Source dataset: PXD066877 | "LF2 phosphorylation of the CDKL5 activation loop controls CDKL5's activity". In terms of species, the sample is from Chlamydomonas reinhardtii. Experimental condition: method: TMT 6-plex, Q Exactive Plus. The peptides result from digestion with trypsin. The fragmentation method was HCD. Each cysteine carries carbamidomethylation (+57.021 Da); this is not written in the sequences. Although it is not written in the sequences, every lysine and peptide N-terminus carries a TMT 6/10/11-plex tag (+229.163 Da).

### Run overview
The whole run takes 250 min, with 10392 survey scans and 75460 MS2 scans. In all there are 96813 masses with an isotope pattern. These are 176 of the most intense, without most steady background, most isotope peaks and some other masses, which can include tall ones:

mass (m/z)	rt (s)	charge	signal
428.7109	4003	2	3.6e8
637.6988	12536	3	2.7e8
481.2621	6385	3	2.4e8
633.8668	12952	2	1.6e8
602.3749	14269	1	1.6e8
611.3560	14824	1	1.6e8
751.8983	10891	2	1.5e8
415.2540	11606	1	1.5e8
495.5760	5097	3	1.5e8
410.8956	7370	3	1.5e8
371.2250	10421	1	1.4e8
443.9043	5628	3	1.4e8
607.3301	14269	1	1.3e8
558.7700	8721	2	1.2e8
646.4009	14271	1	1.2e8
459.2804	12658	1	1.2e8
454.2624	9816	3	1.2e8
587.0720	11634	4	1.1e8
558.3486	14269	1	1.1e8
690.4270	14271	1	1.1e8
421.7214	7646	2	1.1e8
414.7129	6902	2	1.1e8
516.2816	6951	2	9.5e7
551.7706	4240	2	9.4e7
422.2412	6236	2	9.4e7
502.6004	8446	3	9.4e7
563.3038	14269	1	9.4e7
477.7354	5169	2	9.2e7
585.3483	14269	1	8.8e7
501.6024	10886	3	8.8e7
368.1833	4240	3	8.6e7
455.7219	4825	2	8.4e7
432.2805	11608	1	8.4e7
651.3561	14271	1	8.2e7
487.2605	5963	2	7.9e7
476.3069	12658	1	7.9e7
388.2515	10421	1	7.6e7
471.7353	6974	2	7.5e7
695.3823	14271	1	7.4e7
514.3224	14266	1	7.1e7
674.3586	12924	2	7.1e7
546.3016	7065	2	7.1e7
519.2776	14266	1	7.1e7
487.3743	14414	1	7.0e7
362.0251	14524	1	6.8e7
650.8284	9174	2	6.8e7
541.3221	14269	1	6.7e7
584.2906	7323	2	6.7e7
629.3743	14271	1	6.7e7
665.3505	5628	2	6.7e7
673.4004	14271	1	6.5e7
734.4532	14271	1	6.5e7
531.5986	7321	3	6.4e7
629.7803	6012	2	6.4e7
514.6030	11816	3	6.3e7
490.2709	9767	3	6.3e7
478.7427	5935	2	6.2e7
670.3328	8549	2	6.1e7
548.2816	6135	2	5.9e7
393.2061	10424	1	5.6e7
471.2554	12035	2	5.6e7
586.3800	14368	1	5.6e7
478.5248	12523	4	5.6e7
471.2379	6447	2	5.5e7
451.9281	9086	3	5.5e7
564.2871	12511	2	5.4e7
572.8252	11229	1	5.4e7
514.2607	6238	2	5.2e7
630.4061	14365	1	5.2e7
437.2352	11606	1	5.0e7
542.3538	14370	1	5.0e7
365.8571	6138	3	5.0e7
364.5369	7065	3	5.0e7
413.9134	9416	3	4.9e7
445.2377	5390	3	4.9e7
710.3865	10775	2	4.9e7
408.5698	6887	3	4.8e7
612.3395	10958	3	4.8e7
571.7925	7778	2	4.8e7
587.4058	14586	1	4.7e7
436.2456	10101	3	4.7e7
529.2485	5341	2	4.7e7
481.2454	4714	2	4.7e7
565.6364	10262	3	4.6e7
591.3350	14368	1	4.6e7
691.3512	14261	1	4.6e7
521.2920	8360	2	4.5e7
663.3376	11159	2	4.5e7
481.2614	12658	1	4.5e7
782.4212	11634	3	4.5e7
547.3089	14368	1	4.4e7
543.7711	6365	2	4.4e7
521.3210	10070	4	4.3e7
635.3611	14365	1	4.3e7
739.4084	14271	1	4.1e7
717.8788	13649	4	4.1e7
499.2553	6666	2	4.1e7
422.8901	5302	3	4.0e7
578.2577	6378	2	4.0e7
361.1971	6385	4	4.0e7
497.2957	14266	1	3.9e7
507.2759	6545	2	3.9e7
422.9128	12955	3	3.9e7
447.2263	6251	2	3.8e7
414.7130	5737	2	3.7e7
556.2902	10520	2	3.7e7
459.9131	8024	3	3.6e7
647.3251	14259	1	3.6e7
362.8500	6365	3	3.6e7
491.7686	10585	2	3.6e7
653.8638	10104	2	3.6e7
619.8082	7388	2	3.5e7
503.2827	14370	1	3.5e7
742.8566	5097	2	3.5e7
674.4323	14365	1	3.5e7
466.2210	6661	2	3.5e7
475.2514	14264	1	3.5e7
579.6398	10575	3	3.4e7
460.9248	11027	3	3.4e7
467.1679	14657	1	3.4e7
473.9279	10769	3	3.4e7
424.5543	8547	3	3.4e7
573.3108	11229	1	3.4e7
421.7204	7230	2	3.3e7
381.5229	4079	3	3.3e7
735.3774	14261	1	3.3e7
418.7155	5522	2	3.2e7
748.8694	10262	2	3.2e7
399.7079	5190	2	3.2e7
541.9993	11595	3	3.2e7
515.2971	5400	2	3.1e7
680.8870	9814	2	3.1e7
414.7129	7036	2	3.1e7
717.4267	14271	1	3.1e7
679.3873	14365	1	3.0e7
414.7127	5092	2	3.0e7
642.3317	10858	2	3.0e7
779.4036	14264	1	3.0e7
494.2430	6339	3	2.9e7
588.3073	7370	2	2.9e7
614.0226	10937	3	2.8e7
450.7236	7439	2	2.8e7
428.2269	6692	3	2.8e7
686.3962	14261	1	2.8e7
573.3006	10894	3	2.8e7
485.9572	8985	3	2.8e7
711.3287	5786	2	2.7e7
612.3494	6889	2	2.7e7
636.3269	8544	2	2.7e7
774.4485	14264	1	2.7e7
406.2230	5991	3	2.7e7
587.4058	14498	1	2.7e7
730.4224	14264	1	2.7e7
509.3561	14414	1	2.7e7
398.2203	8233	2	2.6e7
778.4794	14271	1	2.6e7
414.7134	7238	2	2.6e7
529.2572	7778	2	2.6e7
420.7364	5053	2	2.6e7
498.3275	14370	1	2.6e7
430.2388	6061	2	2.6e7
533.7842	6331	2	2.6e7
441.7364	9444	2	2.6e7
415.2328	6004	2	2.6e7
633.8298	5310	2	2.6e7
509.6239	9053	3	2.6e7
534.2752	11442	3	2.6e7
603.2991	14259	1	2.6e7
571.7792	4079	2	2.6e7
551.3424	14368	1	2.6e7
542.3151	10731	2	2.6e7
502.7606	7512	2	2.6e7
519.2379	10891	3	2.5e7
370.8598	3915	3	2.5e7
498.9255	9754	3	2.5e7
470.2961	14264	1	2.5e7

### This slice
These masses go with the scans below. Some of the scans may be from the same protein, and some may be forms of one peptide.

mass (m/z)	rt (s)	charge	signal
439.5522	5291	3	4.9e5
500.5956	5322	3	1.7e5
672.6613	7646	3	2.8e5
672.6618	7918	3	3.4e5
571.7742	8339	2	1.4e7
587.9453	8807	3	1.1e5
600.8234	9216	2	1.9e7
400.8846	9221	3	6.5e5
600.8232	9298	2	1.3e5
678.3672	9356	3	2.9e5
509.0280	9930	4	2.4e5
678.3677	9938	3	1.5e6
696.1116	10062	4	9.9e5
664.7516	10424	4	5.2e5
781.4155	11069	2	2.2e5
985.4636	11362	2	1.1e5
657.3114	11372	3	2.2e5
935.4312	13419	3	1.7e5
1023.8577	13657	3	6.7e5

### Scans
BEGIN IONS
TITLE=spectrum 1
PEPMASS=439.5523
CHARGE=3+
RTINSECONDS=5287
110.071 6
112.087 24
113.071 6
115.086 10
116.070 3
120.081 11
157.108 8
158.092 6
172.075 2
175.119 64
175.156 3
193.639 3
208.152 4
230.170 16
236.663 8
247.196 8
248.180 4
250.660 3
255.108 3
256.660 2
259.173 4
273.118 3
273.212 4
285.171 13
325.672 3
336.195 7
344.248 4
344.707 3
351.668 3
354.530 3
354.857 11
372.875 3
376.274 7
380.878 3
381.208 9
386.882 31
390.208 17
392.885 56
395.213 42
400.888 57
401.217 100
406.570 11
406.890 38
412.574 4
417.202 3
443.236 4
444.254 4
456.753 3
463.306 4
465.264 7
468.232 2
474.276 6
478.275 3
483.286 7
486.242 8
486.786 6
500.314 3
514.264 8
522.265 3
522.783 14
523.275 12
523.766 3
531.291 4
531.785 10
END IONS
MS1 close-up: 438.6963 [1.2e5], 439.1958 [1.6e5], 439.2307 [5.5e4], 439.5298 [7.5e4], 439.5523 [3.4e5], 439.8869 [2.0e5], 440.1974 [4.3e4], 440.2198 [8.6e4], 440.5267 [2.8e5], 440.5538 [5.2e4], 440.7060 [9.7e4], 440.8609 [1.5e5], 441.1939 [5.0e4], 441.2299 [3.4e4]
Interpretation: RGGS[+79.9663]FGRDR
Probability: 70%
Source protein: TOG domain-containing protein (CHLRE_06g278219v5, A0A2K3DP87), if the peptide is right
Labelled peaks:
| m/z | ion |
|---|---|
| 112.087 | imm. R-NH3 |
| 120.081 | imm. F |
| 157.108 | y1-H2O |
| 158.092 | y1-NH3 |
| 175.119 | y1 |
| 193.639 | b1^2 |
| 230.170 | cleaved tag |
| 250.660 | b3^2 |
| 273.118 | y2-NH3 |
| 285.171 | b4-H3PO4^2 |
| 325.672 | y5^2 |
| 406.890 | p-H3PO4^3 |
| 417.202 | y8-H3PO4^2 |
| 465.264 | b7-H3PO4^2 |
| 483.286 | b3-NH3 |
| 486.242 | y4-NH3 |
| 500.314 | b3 |
| 522.783 | b8-H3PO4^2 |

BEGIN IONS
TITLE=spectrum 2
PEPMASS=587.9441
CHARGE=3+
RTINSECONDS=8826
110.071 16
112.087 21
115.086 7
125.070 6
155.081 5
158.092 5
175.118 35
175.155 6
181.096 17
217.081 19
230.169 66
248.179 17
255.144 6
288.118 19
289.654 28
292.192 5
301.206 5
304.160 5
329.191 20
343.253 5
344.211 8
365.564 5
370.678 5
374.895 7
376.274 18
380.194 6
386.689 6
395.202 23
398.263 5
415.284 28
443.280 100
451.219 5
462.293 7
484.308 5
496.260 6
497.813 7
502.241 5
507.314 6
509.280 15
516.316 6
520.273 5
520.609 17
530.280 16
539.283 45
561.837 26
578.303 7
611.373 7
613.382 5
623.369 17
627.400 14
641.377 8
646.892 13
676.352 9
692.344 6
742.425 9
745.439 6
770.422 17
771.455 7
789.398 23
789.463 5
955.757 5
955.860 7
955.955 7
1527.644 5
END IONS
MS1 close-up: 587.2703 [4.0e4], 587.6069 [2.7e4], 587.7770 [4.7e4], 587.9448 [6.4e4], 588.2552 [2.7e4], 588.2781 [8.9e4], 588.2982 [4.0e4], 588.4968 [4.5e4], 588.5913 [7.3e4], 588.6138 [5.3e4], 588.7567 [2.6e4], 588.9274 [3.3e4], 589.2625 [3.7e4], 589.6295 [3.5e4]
Interpretation: no reliable match

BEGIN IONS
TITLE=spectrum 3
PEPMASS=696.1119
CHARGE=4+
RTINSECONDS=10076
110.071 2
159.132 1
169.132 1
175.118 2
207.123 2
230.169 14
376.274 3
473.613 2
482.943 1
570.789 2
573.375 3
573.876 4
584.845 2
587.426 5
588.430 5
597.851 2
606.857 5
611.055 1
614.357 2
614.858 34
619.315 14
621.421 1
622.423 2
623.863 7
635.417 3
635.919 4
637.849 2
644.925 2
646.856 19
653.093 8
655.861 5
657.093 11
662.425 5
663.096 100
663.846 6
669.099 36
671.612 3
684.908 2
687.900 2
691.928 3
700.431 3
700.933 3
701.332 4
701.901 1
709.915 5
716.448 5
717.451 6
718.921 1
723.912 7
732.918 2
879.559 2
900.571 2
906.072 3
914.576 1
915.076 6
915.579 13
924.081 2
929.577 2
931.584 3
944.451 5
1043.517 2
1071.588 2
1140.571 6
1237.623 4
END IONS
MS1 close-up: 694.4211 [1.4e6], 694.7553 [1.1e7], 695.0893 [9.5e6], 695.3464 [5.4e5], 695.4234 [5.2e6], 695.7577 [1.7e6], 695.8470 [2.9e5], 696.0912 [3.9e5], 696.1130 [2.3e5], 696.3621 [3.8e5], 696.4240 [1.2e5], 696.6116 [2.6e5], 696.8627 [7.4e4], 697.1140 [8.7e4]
Interpretation: VGGTS[+79.9663]GGKQPHPPVGSVSGASSHR
Probability: 60%
Alternatives: VGGT[+79.9663]SGGKQPHPPVGSVSGASSHR (30%)
Source protein: Lebercilin domain-containing protein (CHLRE_14g612750v5, A0A2K3CXC7)
Labelled peaks, taking the likeliest candidate:
| m/z | ion |
|---|---|
| 110.071 | imm. H |
| 175.118 | y1 |
| 230.169 | cleaved tag |
| 570.789 | y12^2 |
| 606.857 | b9-H3PO4^2 |
| 619.315 | y13^2 |
| 671.612 | p-H3PO4^4 |
| 701.332 | y7 |
| 723.912 | b11-H3PO4^2 |
| 944.451 | y10 |
| 1043.517 | y11 |
| 1140.571 | y12 |
| 1237.623 | y13 |

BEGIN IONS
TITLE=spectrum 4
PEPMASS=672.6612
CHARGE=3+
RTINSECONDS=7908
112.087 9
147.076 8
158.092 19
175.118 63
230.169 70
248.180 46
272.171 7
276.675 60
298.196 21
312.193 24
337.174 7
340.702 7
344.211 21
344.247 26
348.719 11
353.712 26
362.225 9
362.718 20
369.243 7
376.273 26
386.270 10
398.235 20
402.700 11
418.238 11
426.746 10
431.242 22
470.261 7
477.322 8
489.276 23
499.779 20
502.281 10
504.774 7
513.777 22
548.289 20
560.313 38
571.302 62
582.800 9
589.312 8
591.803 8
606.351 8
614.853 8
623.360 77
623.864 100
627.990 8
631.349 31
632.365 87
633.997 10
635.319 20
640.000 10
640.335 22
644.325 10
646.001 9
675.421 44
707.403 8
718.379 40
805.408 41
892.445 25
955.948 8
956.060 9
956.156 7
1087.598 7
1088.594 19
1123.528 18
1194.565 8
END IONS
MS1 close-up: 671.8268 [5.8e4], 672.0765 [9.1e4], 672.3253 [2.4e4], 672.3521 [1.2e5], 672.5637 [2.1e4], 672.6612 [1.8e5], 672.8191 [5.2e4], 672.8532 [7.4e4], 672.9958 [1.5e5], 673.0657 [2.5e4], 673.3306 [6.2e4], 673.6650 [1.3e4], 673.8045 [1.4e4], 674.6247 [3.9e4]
Interpretation: RPS[+79.9663]ATAGSSSSSAAAATAR
Probability: 98%
Source protein: Uncharacterized protein (CHLRE_02g100950v5, A0A2K3E2A8)
Labelled peaks:
| m/z | ion |
|---|---|
| 112.087 | imm. R-NH3 |
| 158.092 | y1-NH3 |
| 175.118 | y1 |
| 230.169 | cleaved tag |
| 276.675 | b3-H3PO4^2 |
| 312.193 | b4-H3PO4^2 |
| 362.718 | b5-H3PO4^2 |
| 386.270 | b1 |
| 398.235 | b6-H3PO4^2 |
| 402.700 | b5-H2O^2 |
| 418.238 | y4 |
| 426.746 | b7-H3PO4^2 |
| 470.261 | b8-H3PO4^2 |
| 489.276 | y5 |
| 513.777 | b9-H3PO4^2 |
| 560.313 | y6 |
| 631.349 | y7 |
| 640.000 | p-H3PO4^3 |
| 640.335 | p-H3PO4^3 isotope |
| 644.325 | b12-H3PO4^2 |
| 718.379 | y8 |
| 805.408 | y9 |
| 892.445 | y10 |
| 1123.528 | y13 |
| 1194.565 | y14 |

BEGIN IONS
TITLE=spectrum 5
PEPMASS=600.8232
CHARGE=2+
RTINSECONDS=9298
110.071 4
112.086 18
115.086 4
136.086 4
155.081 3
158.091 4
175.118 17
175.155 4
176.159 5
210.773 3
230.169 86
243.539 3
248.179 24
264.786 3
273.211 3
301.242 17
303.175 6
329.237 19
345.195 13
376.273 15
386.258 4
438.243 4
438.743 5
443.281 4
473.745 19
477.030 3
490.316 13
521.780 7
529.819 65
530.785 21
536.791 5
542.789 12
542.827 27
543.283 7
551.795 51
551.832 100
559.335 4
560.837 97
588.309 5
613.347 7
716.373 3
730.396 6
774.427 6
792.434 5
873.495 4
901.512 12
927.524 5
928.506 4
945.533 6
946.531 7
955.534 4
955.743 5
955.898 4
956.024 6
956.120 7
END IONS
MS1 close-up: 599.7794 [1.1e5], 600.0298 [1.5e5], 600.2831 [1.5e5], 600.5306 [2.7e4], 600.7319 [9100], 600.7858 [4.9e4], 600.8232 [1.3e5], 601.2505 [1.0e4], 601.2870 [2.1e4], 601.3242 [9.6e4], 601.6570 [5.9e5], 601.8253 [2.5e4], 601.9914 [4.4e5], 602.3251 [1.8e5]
Interpretation: VGGTS[+79.9663]GGK
Probability: 85%
Alternatives: VGGT[+79.9663]SGGK (10%)
Source protein: Lebercilin domain-containing protein (CHLRE_14g612750v5, A0A2K3CXC7)
Labelled peaks, taking the likeliest candidate:
| m/z | ion |
|---|---|
| 230.169 | cleaved tag |
| 301.242 | a1 |
| 329.237 | b1 |
| 376.273 | y1 |
| 386.258 | b2 |
| 443.281 | b3 |
| 490.316 | y3 |
| 551.832 | p-H3PO4^2 |
| 559.335 | y4-H3PO4 |
| 613.347 | b5-H3PO4 |
| 774.427 | y7-H3PO4 |

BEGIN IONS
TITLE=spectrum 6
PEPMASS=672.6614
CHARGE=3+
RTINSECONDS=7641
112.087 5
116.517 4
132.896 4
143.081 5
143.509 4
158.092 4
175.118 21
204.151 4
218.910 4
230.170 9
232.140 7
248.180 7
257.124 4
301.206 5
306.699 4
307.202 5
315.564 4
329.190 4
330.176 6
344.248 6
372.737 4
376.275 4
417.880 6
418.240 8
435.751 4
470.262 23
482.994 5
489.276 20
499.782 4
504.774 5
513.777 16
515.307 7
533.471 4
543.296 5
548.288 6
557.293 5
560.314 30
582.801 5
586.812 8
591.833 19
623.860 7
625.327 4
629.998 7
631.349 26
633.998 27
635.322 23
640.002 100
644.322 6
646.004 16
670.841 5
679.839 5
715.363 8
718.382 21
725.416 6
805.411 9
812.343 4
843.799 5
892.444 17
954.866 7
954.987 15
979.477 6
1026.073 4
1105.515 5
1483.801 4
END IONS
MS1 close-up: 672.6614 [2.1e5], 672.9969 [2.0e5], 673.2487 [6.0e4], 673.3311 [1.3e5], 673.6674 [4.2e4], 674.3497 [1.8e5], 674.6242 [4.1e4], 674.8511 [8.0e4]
The same precursor as scan 4, but 4 min earlier. A modification may sit on another residue here, which would move the fragments between the two sites. The peaks in common include that scan's y1, y4, y5, y6, y7, y8, y9 and y10.
Interpretation: RPSATAGS[+79.9663]SSSSAAAATAR
Probability: 98%
Source protein: Uncharacterized protein (CHLRE_02g100950v5, A0A2K3E2A8)
Labelled peaks:
| m/z | ion |
|---|---|
| 112.087 | imm. R-NH3 |
| 143.081 | AA internal |
| 158.092 | y1-NH3 |
| 175.118 | y1 |
| 230.170 | cleaved tag |
| 329.190 | y3-H2O |
| 330.176 | y3-NH3 |
| 418.240 | y4 |
| 435.751 | b7^2 |
| 470.262 | b8-H3PO4^2 |
| 489.276 | y5 |
| 513.777 | b9-H3PO4^2 |
| 557.293 | b10-H3PO4^2 |
| 560.314 | y6 |
| 631.349 | y7 |
| 640.002 | p-H3PO4^3 |
| 644.322 | b12-H3PO4^2 |
| 679.839 | b13-H3PO4^2 |
| 715.363 | b14-H3PO4^2 |
| 718.382 | y8 |
| 725.416 | b5-NH3 |
| 805.411 | y9 |
| 892.444 | y10 |
| 979.477 | y11 |
| 1105.515 | y13-H3PO4 |

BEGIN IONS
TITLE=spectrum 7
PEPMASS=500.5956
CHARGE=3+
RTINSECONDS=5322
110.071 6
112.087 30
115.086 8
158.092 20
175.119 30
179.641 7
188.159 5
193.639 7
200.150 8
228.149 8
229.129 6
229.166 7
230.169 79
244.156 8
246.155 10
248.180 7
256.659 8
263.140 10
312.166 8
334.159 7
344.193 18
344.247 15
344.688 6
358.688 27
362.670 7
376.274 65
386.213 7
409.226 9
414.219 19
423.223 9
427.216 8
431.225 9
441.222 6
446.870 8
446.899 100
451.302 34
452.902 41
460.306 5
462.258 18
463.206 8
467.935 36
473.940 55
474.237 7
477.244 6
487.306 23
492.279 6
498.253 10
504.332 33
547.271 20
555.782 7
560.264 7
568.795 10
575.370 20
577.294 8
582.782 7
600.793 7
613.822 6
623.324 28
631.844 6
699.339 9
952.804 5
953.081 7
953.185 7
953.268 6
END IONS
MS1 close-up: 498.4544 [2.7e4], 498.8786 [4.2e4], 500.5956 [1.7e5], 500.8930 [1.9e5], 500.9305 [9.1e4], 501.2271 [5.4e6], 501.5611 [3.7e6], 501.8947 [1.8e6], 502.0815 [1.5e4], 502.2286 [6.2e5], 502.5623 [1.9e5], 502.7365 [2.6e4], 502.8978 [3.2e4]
Interpretation: RS[+79.9663]GGGSNAQK
Probability: 99%
Source protein: Uncharacterized protein (CHLRE_02g100950v5, A0A2K3E2A8)
Labelled peaks:
| m/z | ion |
|---|---|
| 112.087 | imm. R-NH3 |
| 193.639 | b1^2 |
| 228.149 | b2-H3PO4^2 |
| 230.169 | cleaved tag |
| 244.156 | y2-NH3^2 |
| 256.659 | b3-H3PO4^2 |
| 334.159 | b4^2 |
| 362.670 | b5^2 |
| 376.274 | y1 |
| 414.219 | b7-H3PO4^2 |
| 463.206 | b7^2 |
| 467.935 | p-H3PO4^3 |
| 487.306 | y2-NH3 |
| 504.332 | y2 |
| 575.370 | y3 |

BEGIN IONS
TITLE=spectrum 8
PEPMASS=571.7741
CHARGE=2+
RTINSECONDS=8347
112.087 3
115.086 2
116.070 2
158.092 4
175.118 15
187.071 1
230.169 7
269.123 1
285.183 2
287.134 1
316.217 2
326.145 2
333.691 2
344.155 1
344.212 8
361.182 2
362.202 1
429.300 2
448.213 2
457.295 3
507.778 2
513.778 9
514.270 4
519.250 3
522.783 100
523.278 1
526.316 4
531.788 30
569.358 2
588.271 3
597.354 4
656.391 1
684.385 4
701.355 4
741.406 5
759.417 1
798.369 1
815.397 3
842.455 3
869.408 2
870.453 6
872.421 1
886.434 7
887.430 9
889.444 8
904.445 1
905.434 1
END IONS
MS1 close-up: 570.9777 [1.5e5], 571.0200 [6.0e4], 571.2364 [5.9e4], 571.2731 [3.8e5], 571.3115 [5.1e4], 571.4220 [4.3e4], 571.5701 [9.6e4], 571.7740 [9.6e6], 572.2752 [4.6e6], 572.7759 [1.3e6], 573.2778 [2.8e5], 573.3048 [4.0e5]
Interpretation: NLS[+79.9663]ASGER
Probability: 99%
Source protein: ATP-dependent (S)-NAD(P)H-hydrate dehydratase (CHLRE_06g250500v5, A0A2K3DLX4)
Labelled peaks:
| m/z | ion |
|---|---|
| 112.087 | imm. R-NH3 |
| 158.092 | y1-NH3 |
| 175.118 | y1 |
| 187.071 | GE internal |
| 230.169 | cleaved tag |
| 287.134 | y2-NH3 |
| 316.217 | a1 |
| 344.155 | y3-NH3 |
| 344.212 | b1 |
| 361.182 | y3 |
| 429.300 | a2 |
| 448.213 | y4 |
| 457.295 | b2 |
| 519.250 | y5 |
| 522.783 | p-H3PO4^2 |
| 526.316 | b3-H3PO4 |
| 588.271 | y6-H3PO4 |
| 597.354 | b4-H3PO4 |
| 684.385 | b5-H3PO4 |
| 701.355 | y7-H3PO4 |
| 741.406 | b6-H3PO4 |
| 870.453 | b7-H3PO4 |

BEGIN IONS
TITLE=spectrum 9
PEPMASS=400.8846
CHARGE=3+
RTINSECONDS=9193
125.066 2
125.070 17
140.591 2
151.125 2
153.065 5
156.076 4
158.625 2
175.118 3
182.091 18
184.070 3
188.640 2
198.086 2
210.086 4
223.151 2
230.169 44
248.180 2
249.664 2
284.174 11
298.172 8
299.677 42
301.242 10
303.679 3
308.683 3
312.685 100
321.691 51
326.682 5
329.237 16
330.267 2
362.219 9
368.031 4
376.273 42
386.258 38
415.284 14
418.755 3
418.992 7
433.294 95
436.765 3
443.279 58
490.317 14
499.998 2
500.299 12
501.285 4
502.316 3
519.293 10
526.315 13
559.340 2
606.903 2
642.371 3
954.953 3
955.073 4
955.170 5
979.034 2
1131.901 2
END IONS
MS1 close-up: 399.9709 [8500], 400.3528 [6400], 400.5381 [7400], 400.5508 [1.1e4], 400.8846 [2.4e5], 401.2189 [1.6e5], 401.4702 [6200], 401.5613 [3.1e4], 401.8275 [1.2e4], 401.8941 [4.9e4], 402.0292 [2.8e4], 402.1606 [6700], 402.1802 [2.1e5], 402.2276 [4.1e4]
The same neutral mass as scan 5, in a different charge state, but 2 min earlier. The peaks in common include scan 5's b1, b2, b3, y1 and y3.
Interpretation: VGGTS[+79.9663]GGK
Probability: 55%
Alternatives: VGGT[+79.9663]SGGK (45%)
Source protein: Lebercilin domain-containing protein (CHLRE_14g612750v5, A0A2K3CXC7)
Labelled peaks, taking the likeliest candidate:
| m/z | ion |
|---|---|
| 188.640 | y1^2 |
| 230.169 | cleaved tag |
| 301.242 | a1 |
| 329.237 | b1 |
| 376.273 | y1 |
| 386.258 | b2 |
| 415.284 | a3 |
| 433.294 | y2 |
| 443.279 | b3 |
| 490.317 | y3 |
| 526.315 | b4-H2O |
| 559.340 | y4-H3PO4 |

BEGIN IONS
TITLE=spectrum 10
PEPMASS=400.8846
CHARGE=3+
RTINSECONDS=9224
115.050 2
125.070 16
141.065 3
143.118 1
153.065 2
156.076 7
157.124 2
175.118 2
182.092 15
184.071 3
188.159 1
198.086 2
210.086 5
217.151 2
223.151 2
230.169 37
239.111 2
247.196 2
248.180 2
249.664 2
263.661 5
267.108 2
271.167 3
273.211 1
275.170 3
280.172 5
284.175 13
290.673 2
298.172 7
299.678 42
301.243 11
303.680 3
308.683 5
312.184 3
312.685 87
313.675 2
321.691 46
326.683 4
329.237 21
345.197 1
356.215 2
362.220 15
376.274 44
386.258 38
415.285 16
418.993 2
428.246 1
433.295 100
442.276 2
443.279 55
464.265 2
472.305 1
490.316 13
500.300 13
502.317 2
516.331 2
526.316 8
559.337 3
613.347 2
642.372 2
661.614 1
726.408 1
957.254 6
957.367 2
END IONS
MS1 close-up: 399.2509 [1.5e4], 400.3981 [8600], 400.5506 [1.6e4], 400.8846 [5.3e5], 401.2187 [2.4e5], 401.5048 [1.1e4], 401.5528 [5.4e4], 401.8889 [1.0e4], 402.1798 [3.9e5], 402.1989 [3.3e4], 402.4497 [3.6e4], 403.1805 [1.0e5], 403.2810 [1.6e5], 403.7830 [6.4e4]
Same neutral mass as scan 5, at another charge. Recurring here: scan 5's b1, b2, b3, y1 and y3.
Interpretation: VGGTS[+79.9663]GGK
Probability: 65%
Alternatives: VGGT[+79.9663]SGGK (30%)
Source protein: Lebercilin domain-containing protein (CHLRE_14g612750v5, A0A2K3CXC7)
Labelled peaks, taking the likeliest candidate:
| m/z | ion |
|---|---|
| 115.050 | GG internal |
| 217.151 | y2^2 |
| 230.169 | cleaved tag |
| 280.172 | y4-H3PO4^2 |
| 301.243 | a1 |
| 329.237 | b1 |
| 376.274 | y1 |
| 386.258 | b2 |
| 415.285 | a3 |
| 433.295 | y2 |
| 443.279 | b3 |
| 472.305 | y3-H2O |
| 490.316 | y3 |
| 526.316 | b4-H2O |
| 559.337 | y4-H3PO4 |
| 613.347 | b5-H3PO4 |

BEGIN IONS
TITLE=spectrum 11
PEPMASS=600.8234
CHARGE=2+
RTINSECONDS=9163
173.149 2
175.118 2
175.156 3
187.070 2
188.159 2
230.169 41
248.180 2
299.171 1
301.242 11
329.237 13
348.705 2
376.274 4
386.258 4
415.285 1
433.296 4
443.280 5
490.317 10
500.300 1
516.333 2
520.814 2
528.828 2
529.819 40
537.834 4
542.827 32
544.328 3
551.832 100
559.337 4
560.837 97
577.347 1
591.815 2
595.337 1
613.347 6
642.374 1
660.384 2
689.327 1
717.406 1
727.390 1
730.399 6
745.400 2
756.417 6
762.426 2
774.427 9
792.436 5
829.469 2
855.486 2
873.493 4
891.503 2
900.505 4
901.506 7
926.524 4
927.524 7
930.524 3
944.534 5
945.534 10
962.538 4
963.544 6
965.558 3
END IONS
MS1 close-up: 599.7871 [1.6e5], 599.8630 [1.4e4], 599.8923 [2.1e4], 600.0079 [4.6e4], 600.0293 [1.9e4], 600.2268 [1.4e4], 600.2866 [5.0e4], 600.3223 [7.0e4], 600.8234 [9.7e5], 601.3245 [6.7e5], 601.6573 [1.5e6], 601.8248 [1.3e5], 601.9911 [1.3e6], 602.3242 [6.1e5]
The same precursor as scan 5, but 2 min earlier. The peaks in common include scan 5's b1, b2, b3, y1 and y3.
Interpretation: VGGTS[+79.9663]GGK
Probability: 75%
Alternatives: VGGT[+79.9663]SGGK (20%)
Source protein: Lebercilin domain-containing protein (CHLRE_14g612750v5, A0A2K3CXC7)
Labelled peaks, taking the likeliest candidate:
| m/z | ion |
|---|---|
| 230.169 | cleaved tag |
| 301.242 | a1 |
| 329.237 | b1 |
| 376.274 | y1 |
| 386.258 | b2 |
| 415.285 | a3 |
| 433.296 | y2 |
| 443.280 | b3 |
| 490.317 | y3 |
| 516.333 | a4 |
| 544.328 | b4 |
| 551.832 | p-H3PO4^2 |
| 559.337 | y4-H3PO4 |
| 591.815 | p-H2O^2 |
| 613.347 | b5-H3PO4 |
| 660.384 | y5-H3PO4 |
| 717.406 | y6-H3PO4 |
| 727.390 | b7-H3PO4 |
| 774.427 | y7-H3PO4 |

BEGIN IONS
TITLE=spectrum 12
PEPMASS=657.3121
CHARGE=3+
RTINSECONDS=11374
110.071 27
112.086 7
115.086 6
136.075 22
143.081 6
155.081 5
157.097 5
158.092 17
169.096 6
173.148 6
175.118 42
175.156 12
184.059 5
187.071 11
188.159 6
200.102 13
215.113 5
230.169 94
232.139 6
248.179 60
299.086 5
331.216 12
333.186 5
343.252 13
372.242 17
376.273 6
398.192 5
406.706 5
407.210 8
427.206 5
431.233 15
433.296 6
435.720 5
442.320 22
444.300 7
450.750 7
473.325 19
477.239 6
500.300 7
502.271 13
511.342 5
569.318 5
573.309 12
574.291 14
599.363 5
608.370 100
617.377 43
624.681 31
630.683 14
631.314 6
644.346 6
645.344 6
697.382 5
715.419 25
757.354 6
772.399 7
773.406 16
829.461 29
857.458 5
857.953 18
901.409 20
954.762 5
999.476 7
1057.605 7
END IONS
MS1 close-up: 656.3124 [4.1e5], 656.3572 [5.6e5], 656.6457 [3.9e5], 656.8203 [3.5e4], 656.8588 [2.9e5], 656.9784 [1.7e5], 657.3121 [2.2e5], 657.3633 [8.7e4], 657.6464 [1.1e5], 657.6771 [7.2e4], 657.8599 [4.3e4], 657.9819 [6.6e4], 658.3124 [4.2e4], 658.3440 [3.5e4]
Interpretation: LVSEGNAAGSGS[+79.9663]GPGSASR
Probability: 70%
Alternatives: LVSEGNAAGS[+79.9663]GSGPGSASR (25%)
Source protein: Protein kinase domain-containing protein (CHLRE_04g230438v5, A0A2K3DUY8)
Labelled peaks, taking the likeliest candidate:
| m/z | ion |
|---|---|
| 112.086 | imm. R-NH3 |
| 158.092 | y1-NH3 |
| 175.118 | y1 |
| 200.102 | AAG internal |
| 230.169 | cleaved tag |
| 333.186 | y3 |
| 343.252 | b1 |
| 442.320 | b2 |
| 477.239 | y5 |
| 511.342 | b3-H2O |
| 574.291 | y6 |
| 631.314 | y7 |
| 715.419 | b5 |
| 757.354 | y9-H3PO4 |
| 829.461 | b6 |
| 901.409 | y11-H3PO4 |

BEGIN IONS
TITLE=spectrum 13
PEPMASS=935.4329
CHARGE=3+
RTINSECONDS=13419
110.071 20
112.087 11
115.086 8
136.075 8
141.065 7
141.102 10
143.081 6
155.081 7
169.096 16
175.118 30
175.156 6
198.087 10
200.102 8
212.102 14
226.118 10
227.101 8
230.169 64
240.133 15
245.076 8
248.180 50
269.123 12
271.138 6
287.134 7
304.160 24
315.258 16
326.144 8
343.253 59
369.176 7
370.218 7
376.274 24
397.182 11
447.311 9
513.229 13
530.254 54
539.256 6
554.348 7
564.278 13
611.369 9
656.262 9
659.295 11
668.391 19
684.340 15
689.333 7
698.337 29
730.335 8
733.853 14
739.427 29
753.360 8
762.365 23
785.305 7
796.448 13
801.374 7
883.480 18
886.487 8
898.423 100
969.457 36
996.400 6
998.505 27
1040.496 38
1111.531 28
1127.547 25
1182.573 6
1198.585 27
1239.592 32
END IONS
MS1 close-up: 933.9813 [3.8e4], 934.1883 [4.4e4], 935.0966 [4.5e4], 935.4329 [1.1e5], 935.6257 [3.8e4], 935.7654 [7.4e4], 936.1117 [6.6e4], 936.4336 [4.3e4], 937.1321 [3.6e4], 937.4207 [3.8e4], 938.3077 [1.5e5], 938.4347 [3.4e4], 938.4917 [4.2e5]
Interpretation: LPGGGGAGSDEAGT[+79.9663]GAGAAAAPAAEPEER isolated at M+1
Probability: 99%
Source protein: Lebercilin domain-containing protein (CHLRE_14g612750v5, A0A2K3CXC7)
Labelled peaks:
| m/z | ion |
|---|---|
| 112.087 | imm. R-NH3 |
| 115.086 | AA-CO internal |
| 141.102 | AP-CO internal |
| 143.081 | AA internal |
| 155.081 | PG internal |
| 169.096 | AP internal |
| 175.118 | y1 |
| 200.102 | AGA internal |
| 212.102 | PGG internal |
| 227.101 | EP internal |
| 230.169 | cleaved tag |
| 240.133 | AAP internal |
| 245.076 | DE internal |
| 269.123 | PGGG internal |
| 271.138 | AGAA internal |
| 287.134 | y2-NH3 |
| 304.160 | y2 |
| 315.258 | a1 |
| 326.144 | PGGGG internal |
| 343.253 | b1 |
| 369.176 | PAAE internal |
| 397.182 | PGGGGA internal |
| 513.229 | y4-NH3 |
| 530.254 | y4 |
| 554.348 | b4 |
| 611.369 | b5 |
| 659.295 | y5 |
| 668.391 | b6 |
| 730.335 | y6 |
| 739.427 | b7 |
| 796.448 | b8 |
| 801.374 | y7 |
| 883.480 | b9 |
| 898.423 | y8 |
| 969.457 | y9 |
| 998.505 | b10 |
| 1040.496 | y10 |
| 1111.531 | y11 |
| 1127.547 | b11 |
| 1182.573 | y12 |
| 1198.585 | b12 |
| 1239.592 | y13 |

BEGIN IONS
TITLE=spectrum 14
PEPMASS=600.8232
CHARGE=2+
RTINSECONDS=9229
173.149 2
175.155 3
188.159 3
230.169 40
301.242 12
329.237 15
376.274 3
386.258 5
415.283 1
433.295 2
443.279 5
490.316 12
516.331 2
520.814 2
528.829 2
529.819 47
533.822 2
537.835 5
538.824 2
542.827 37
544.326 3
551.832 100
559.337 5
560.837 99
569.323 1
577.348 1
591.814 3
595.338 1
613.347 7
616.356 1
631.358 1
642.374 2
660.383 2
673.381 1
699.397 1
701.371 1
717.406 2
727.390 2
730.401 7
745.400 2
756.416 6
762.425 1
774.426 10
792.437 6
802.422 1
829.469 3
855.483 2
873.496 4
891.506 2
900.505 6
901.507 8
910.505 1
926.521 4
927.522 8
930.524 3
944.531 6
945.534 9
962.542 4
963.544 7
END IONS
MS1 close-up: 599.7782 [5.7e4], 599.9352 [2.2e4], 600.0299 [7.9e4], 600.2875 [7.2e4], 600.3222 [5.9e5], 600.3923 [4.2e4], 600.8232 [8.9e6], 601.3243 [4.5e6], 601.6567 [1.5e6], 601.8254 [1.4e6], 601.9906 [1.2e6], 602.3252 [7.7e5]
Same precursor as scan 5. Recurring here: that scan's b1, b2, b3, y1 and y3.
Interpretation: VGGTS[+79.9663]GGK
Probability: 85%
Alternatives: VGGT[+79.9663]SGGK (15%)
Source protein: Lebercilin domain-containing protein (CHLRE_14g612750v5, A0A2K3CXC7)
Labelled peaks, taking the likeliest candidate:
| m/z | ion |
|---|---|
| 230.169 | cleaved tag |
| 301.242 | a1 |
| 329.237 | b1 |
| 376.274 | y1 |
| 386.258 | b2 |
| 415.283 | a3 |
| 433.295 | y2 |
| 443.279 | b3 |
| 490.316 | y3 |
| 516.331 | a4 |
| 544.326 | b4 |
| 551.832 | p-H3PO4^2 |
| 559.337 | y4-H3PO4 |
| 591.814 | p-H2O^2 |
| 613.347 | b5-H3PO4 |
| 660.383 | y5-H3PO4 |
| 717.406 | y6-H3PO4 |
| 727.390 | b7-H3PO4 |
| 774.426 | y7-H3PO4 |

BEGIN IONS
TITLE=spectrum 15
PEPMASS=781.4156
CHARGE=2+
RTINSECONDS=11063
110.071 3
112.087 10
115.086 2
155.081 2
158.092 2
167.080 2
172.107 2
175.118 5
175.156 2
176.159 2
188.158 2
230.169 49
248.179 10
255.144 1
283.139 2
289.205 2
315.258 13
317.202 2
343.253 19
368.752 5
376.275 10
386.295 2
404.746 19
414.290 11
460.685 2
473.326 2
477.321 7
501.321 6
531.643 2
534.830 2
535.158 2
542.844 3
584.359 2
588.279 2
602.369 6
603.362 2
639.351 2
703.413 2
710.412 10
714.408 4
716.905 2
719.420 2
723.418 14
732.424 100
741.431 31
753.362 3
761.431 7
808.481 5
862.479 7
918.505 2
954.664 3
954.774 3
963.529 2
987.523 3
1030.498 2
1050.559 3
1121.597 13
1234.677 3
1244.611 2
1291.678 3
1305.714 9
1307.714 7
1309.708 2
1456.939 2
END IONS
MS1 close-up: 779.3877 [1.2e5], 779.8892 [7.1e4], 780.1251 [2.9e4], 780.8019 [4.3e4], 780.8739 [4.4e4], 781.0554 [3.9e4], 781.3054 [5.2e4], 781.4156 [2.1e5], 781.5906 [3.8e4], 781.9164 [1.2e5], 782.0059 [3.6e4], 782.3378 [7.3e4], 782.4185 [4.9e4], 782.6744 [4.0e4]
Interpretation: IASTTGTGS[+79.9663]TK
Probability: 95%
Source protein: Uncharacterized protein (CHLRE_02g100950v5, A0A2K3E2A8)
Labelled peaks:
| m/z | ion |
|---|---|
| 230.169 | cleaved tag |
| 315.258 | a1 |
| 343.253 | b1 |
| 376.275 | y1 |
| 386.295 | a2 |
| 414.290 | b2 |
| 473.326 | a3 |
| 477.321 | y2 |
| 501.321 | b3 |
| 584.359 | b4-H2O |
| 602.369 | b4 |
| 603.362 | y4-H3PO4 |
| 703.413 | b5 |
| 732.424 | p-H3PO4^2 |
| 761.431 | y6-H3PO4 |
| 862.479 | y7-H3PO4 |
| 918.505 | b8 |
| 963.529 | y8-H3PO4 |
| 987.523 | b9-H3PO4 |
| 1050.559 | y9-H3PO4 |
| 1121.597 | y10-H3PO4 |

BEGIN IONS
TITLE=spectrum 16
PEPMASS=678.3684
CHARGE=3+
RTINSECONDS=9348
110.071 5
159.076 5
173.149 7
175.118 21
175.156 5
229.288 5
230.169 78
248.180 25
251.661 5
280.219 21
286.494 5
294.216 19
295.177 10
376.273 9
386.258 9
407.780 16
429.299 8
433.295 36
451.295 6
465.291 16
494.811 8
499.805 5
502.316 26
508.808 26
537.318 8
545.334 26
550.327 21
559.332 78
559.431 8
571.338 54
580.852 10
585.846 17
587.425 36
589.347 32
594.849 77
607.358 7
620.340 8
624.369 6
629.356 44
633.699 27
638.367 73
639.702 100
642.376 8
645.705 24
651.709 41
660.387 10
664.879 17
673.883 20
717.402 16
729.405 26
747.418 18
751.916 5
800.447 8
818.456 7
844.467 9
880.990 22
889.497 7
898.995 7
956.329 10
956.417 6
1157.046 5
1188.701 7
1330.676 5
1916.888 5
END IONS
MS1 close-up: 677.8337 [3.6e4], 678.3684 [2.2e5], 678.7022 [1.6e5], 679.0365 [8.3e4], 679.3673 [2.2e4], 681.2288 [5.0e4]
Interpretation: KPSASSTASASS[+79.9663]GK
Probability: 99%
Source protein: Lebercilin domain-containing protein (CHLRE_14g612750v5, A0A2K3CXC7)
Labelled peaks:
| m/z | ion |
|---|---|
| 159.076 | SA internal |
| 230.169 | cleaved tag |
| 251.661 | y3-H3PO4^2 |
| 294.216 | b1^2 |
| 295.177 | y4-H3PO4^2 |
| 376.273 | y1 |
| 386.258 | b3^2 |
| 433.295 | y2 |
| 465.291 | b5^2 |
| 499.805 | b6-H2O^2 |
| 502.316 | y3-H3PO4 |
| 508.808 | b6^2 |
| 550.327 | b7-H2O^2 |
| 559.332 | b7^2 |
| 559.431 | a1 |
| 585.846 | b8-H2O^2 |
| 587.425 | b1 |
| 589.347 | y4-H3PO4 |
| 594.849 | b8^2 |
| 629.356 | b9-H2O^2 |
| 638.367 | b9^2 |
| 645.705 | p-H3PO4^3 |
| 660.387 | y5-H3PO4 |
| 664.879 | b10-H2O^2 |
| 673.883 | b10^2 |
| 717.402 | b11^2 |
| 747.418 | y6-H3PO4 |
| 751.916 | b12-H3PO4^2 |
| 818.456 | y7-H3PO4 |
| 1188.701 | b8 |

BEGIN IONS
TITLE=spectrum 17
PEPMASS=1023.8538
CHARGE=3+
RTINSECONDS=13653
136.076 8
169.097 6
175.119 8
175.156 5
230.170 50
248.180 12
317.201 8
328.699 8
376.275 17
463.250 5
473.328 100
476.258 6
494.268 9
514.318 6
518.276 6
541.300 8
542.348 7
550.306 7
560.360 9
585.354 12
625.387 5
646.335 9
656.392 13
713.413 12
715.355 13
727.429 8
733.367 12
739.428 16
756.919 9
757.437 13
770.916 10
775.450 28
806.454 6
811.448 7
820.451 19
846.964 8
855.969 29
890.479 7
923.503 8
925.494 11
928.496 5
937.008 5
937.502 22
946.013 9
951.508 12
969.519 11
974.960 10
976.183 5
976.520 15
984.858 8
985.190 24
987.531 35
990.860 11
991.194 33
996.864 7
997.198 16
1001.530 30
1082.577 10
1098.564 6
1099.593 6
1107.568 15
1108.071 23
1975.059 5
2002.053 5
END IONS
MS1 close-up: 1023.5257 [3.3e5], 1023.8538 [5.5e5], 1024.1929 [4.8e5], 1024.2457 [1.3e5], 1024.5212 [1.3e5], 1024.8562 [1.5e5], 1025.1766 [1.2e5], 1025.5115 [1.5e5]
Interpretation: SSNQSPLRPGSSLVAYQPN[+0.9840]GGT[+79.9663]SPK isolated at M+1
Probability: 90%
Source protein: Lebercilin domain-containing protein (CHLRE_14g612750v5, A0A2K3CXC7)
Labelled peaks:
| m/z | ion |
|---|---|
| 136.076 | imm. Y |
| 230.170 | cleaved tag |
| 317.201 | b1 |
| 376.275 | y1 |
| 473.328 | y2 |
| 518.276 | b3 |
| 541.300 | b8-H2O^2 |
| 542.348 | y3-H2O |
| 550.306 | b8^2 |
| 560.360 | y3 |
| 646.335 | b4 |
| 715.355 | b5-H2O |
| 733.367 | b5 |
| 757.437 | y6-H3PO4 |
| 770.916 | b13^2 |
| 811.448 | b14-H2O^2 |
| 820.451 | b14^2 |
| 846.964 | b15-H2O^2 |
| 855.969 | b15^2 |
| 925.494 | b7-H2O |
| 928.496 | b16-H2O^2 |
| 937.502 | b16^2 |
| 969.519 | y8-H3PO4 |
| 990.860 | p-H3PO4^3 |
| 991.194 | p-H3PO4^3 isotope |
| 1001.530 | b17^2 |
| 1082.577 | b8-NH3 |
| 1098.564 | b19-H2O^2 |
| 1107.568 | b19^2 |
| 1108.071 | b19^2 isotope |
| 2002.053 | b17 |

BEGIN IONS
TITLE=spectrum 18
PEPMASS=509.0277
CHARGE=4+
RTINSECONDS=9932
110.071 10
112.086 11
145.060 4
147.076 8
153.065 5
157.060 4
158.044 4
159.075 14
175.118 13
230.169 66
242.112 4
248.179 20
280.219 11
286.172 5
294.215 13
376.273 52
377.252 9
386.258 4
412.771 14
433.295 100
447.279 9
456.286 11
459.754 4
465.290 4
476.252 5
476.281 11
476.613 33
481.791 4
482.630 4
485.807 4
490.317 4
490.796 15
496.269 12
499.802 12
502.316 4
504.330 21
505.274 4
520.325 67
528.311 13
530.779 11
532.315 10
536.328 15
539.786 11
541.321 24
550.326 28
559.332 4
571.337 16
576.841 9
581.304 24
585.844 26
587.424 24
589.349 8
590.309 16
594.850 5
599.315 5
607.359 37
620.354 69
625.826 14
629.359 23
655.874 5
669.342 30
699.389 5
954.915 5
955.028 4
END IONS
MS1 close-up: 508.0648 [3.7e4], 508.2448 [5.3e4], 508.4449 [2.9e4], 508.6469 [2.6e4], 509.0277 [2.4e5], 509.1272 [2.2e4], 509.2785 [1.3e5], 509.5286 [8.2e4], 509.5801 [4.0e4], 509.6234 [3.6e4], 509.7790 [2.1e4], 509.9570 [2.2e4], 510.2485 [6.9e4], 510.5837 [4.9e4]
The same neutral mass as scan 16, at another charge, but 10 min later. A modification may sit on another residue here, which would move the fragments between the two sites. Recurring here: that scan's b1, b1^2, y1 and y2.
Interpretation: KPS[+79.9663]ASSTASASSGK
Probability: 98%
Source protein: Lebercilin domain-containing protein (CHLRE_14g612750v5, A0A2K3CXC7)
Labelled peaks:
| m/z | ion |
|---|---|
| 145.060 | SG internal |
| 159.075 | AS internal |
| 230.169 | cleaved tag |
| 294.215 | b1^2 |
| 376.273 | y1 |
| 377.252 | b3-H3PO4^2 |
| 412.771 | b4-H3PO4^2 |
| 433.295 | y2 |
| 456.286 | b5-H3PO4^2 |
| 496.269 | b5-H2O^2 |
| 499.802 | b6-H3PO4^2 |
| 502.316 | y3-H2O |
| 505.274 | b5^2 |
| 520.325 | y3 |
| 539.786 | b6-H2O^2 |
| 550.326 | b7-H3PO4^2 |
| 585.844 | b8-H3PO4^2 |
| 587.424 | b1 |
| 589.349 | y4-H2O |
| 590.309 | b7-H2O^2 |
| 599.315 | b7^2 |
| 607.359 | y4 |
| 625.826 | b8-H2O^2 |
| 629.359 | b9-H3PO4^2 |
| 669.342 | b9-H2O^2 |

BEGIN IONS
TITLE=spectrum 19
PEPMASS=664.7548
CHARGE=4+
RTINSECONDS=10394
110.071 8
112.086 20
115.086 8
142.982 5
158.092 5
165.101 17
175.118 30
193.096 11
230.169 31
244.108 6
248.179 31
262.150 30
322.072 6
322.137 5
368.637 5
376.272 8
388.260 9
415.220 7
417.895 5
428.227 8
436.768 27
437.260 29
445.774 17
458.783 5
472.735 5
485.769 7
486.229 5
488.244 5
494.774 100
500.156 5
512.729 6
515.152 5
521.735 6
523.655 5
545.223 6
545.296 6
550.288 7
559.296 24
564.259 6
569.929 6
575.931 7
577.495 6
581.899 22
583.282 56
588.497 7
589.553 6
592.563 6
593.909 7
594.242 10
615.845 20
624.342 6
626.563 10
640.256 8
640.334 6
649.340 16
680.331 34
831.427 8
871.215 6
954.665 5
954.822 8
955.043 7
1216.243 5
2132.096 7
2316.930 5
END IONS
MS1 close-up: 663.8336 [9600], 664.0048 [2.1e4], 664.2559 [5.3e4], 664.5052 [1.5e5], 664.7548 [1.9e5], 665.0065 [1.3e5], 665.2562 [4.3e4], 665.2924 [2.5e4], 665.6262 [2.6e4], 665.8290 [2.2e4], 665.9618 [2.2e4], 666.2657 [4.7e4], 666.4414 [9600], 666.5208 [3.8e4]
Interpretation: unassigned

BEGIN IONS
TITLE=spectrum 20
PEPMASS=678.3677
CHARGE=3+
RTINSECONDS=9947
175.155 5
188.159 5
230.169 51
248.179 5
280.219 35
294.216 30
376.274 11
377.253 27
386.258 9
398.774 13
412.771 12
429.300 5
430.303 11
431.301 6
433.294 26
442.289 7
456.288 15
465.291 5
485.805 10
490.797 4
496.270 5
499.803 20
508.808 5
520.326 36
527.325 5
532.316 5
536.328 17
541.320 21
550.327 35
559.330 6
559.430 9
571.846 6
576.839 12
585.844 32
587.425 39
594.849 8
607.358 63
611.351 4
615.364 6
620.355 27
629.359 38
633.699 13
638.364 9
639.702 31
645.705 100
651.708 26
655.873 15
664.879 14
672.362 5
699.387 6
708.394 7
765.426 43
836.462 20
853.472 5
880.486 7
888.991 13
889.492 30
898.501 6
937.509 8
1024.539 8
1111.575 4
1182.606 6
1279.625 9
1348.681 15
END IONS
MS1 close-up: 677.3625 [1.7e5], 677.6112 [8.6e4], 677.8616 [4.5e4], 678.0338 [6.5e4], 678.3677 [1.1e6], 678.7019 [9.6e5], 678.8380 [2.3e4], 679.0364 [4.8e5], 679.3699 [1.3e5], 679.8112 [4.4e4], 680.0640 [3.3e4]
Same neutral mass as scan 18, at another charge and at about the same time. Shared peaks include scan 18's b1, b1^2, y1, y2, y3 and y4.
Interpretation: KPS[+79.9663]ASSTASASSGK
Probability: 99%
Source protein: Lebercilin domain-containing protein (CHLRE_14g612750v5, A0A2K3CXC7)
Labelled peaks:
| m/z | ion |
|---|---|
| 230.169 | cleaved tag |
| 294.216 | b1^2 |
| 376.274 | y1 |
| 377.253 | b3-H3PO4^2 |
| 412.771 | b4-H3PO4^2 |
| 433.294 | y2 |
| 456.288 | b5-H3PO4^2 |
| 496.270 | b5-H2O^2 |
| 499.803 | b6-H3PO4^2 |
| 520.326 | y3 |
| 550.327 | b7-H3PO4^2 |
| 559.430 | a1 |
| 585.844 | b8-H3PO4^2 |
| 587.425 | b1 |
| 607.358 | y4 |
| 629.359 | b9-H3PO4^2 |
| 645.705 | p-H3PO4^3 |
| 664.879 | b10-H3PO4^2 |
| 672.362 | p-H2O^3 |
| 708.394 | b11-H3PO4^2 |
| 765.426 | y6 |
| 836.462 | y7 |
| 937.509 | y8 |
| 1024.539 | y9 |
| 1111.575 | y10 |
| 1182.606 | y11 |
| 1348.681 | y13-H3PO4 |

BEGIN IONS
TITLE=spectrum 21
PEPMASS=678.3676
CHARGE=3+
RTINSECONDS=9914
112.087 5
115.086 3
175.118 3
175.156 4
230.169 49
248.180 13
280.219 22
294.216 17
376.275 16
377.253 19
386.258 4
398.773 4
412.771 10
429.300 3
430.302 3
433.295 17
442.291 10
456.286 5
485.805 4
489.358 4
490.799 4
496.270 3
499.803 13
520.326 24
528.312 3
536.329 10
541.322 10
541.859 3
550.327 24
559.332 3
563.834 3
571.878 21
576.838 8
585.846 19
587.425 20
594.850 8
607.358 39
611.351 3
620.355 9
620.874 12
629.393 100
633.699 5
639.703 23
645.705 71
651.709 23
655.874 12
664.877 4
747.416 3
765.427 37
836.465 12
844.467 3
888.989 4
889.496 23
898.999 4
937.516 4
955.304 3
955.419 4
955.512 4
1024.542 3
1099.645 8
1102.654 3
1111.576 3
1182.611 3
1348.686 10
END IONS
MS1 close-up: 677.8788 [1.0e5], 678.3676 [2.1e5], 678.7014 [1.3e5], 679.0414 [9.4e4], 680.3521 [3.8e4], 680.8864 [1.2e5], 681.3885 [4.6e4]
The same precursor as scan 20. The peaks in common include scan 20's y3, y4, y6, y7, y8, y9, y10 and y11.
Interpretation: KPS[+79.9663]ASSTASASSGK
Probability: 99%
Source protein: Lebercilin domain-containing protein (CHLRE_14g612750v5, A0A2K3CXC7)
Labelled peaks:
| m/z | ion |
|---|---|
| 230.169 | cleaved tag |
| 294.216 | b1^2 |
| 376.275 | y1 |
| 377.253 | b3-H3PO4^2 |
| 412.771 | b4-H3PO4^2 |
| 433.295 | y2 |
| 456.286 | b5-H3PO4^2 |
| 496.270 | b5-H2O^2 |
| 499.803 | b6-H3PO4^2 |
| 520.326 | y3 |
| 550.327 | b7-H3PO4^2 |
| 585.846 | b8-H3PO4^2 |
| 587.425 | b1 |
| 607.358 | y4 |
| 645.705 | p-H3PO4^3 |
| 664.877 | b10-H3PO4^2 |
| 747.416 | y6-H2O |
| 765.427 | y6 |
| 836.465 | y7 |
| 937.516 | y8 |
| 1024.542 | y9 |
| 1099.645 | b7-H3PO4 |
| 1111.576 | y10 |
| 1182.611 | y11 |
| 1348.686 | y13-H3PO4 |

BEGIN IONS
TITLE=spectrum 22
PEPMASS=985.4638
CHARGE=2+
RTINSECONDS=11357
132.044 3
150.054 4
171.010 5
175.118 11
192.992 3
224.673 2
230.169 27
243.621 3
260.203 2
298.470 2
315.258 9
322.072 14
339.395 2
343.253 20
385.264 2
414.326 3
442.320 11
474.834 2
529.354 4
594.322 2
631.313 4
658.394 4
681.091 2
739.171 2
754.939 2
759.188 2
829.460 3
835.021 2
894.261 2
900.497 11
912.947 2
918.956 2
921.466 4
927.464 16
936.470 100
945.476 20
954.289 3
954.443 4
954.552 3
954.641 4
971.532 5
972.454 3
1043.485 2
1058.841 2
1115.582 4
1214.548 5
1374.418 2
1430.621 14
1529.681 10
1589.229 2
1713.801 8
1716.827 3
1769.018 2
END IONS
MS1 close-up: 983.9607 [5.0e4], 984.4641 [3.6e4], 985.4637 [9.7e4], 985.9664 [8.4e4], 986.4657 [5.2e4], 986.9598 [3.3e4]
Interpretation: LVSEGNAAGSGS[+79.9663]GPGSASR
Probability: 85%
Alternatives: LVSEGNAAGS[+79.9663]GSGPGSASR (5%)
Source protein: Protein kinase domain-containing protein (CHLRE_04g230438v5, A0A2K3DUY8)
Labelled peaks, taking the likeliest candidate:
| m/z | ion |
|---|---|
| 175.118 | y1 |
| 230.169 | cleaved tag |
| 315.258 | a1 |
| 343.253 | b1 |
| 414.326 | a2 |
| 442.320 | b2 |
| 529.354 | b3 |
| 631.313 | y7 |
| 658.394 | b4 |
| 829.460 | b6 |
| 900.497 | b7 |
| 936.470 | p-H3PO4^2 |
| 971.532 | b8 |
| 972.454 | y12-H3PO4 |
| 1043.485 | y13-H3PO4 |
| 1115.582 | b10 |
| 1214.548 | y15-H3PO4 |
| 1430.621 | y17-H3PO4 |
| 1529.681 | y18-H3PO4 |

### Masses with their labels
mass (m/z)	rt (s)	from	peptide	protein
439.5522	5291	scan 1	RGGS[+79.9663]FGRDR (uncertain)	TOG domain-containing protein (A0A2K3DP87), if the peptide is right
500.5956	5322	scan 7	RS[+79.9663]GGGSNAQK	Uncharacterized protein (A0A2K3E2A8)
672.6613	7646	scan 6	RPSATAGS[+79.9663]SSSSAAAATAR	Uncharacterized protein (A0A2K3E2A8)
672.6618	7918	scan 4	RPS[+79.9663]ATAGSSSSSAAAATAR	Uncharacterized protein (A0A2K3E2A8)
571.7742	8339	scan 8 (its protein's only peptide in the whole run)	NLS[+79.9663]ASGER	ATP-dependent (S)-NAD(P)H-hydrate dehydratase (A0A2K3DLX4) (rests on one peptide)
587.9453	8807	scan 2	no label	-
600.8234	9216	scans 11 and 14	VGGTS[+79.9663]GGK (site uncertain)	Lebercilin domain-containing protein (A0A2K3CXC7)
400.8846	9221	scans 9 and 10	VGGTS[+79.9663]GGK (site uncertain)	Lebercilin domain-containing protein (A0A2K3CXC7)
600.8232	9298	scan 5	VGGTS[+79.9663]GGK (site uncertain)	Lebercilin domain-containing protein (A0A2K3CXC7)
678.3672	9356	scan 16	KPSASSTASASS[+79.9663]GK	Lebercilin domain-containing protein (A0A2K3CXC7)
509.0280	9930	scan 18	KPS[+79.9663]ASSTASASSGK	Lebercilin domain-containing protein (A0A2K3CXC7)
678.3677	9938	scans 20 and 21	KPS[+79.9663]ASSTASASSGK	Lebercilin domain-containing protein (A0A2K3CXC7)
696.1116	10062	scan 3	VGGTS[+79.9663]GGKQPHPPVGSVSGASSHR (site uncertain)	Lebercilin domain-containing protein (A0A2K3CXC7)
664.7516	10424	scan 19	no label	-
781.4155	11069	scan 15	IASTTGTGS[+79.9663]TK	Uncharacterized protein (A0A2K3E2A8)
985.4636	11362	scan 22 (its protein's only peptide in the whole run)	LVSEGNAAGSGS[+79.9663]GPGSASR (site uncertain)	Protein kinase domain-containing protein (A0A2K3DUY8) (rests on one peptide)
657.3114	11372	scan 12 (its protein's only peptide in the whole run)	LVSEGNAAGSGS[+79.9663]GPGSASR (site uncertain)	Protein kinase domain-containing protein (A0A2K3DUY8) (rests on one peptide)
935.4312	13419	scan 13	LPGGGGAGSDEAGT[+79.9663]GAGAAAAPAAEPEER isolated at M+1	Lebercilin domain-containing protein (A0A2K3CXC7)
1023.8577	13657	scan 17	SSNQSPLRPGSSLVAYQPN[+0.9840]GGT[+79.9663]SPK isolated at M+1	Lebercilin domain-containing protein (A0A2K3CXC7)

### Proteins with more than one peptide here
- Scans 3, 5, 9, 10, 11, 13, 14, 16, 17, 18, 20 and 21: 5 peptides of Lebercilin domain-containing protein (CHLRE_14g612750v5, A0A2K3CXC7). These scans cover residues 9-33, 283-311 and 547-584 of its 589 residues.
- Scans 4, 6, 7 and 15: 3 peptides of Uncharacterized protein (CHLRE_02g100950v5, A0A2K3E2A8). These scans cover residues 2232-2241, 3512-3530 and 5404-5414 of its 5750 residues.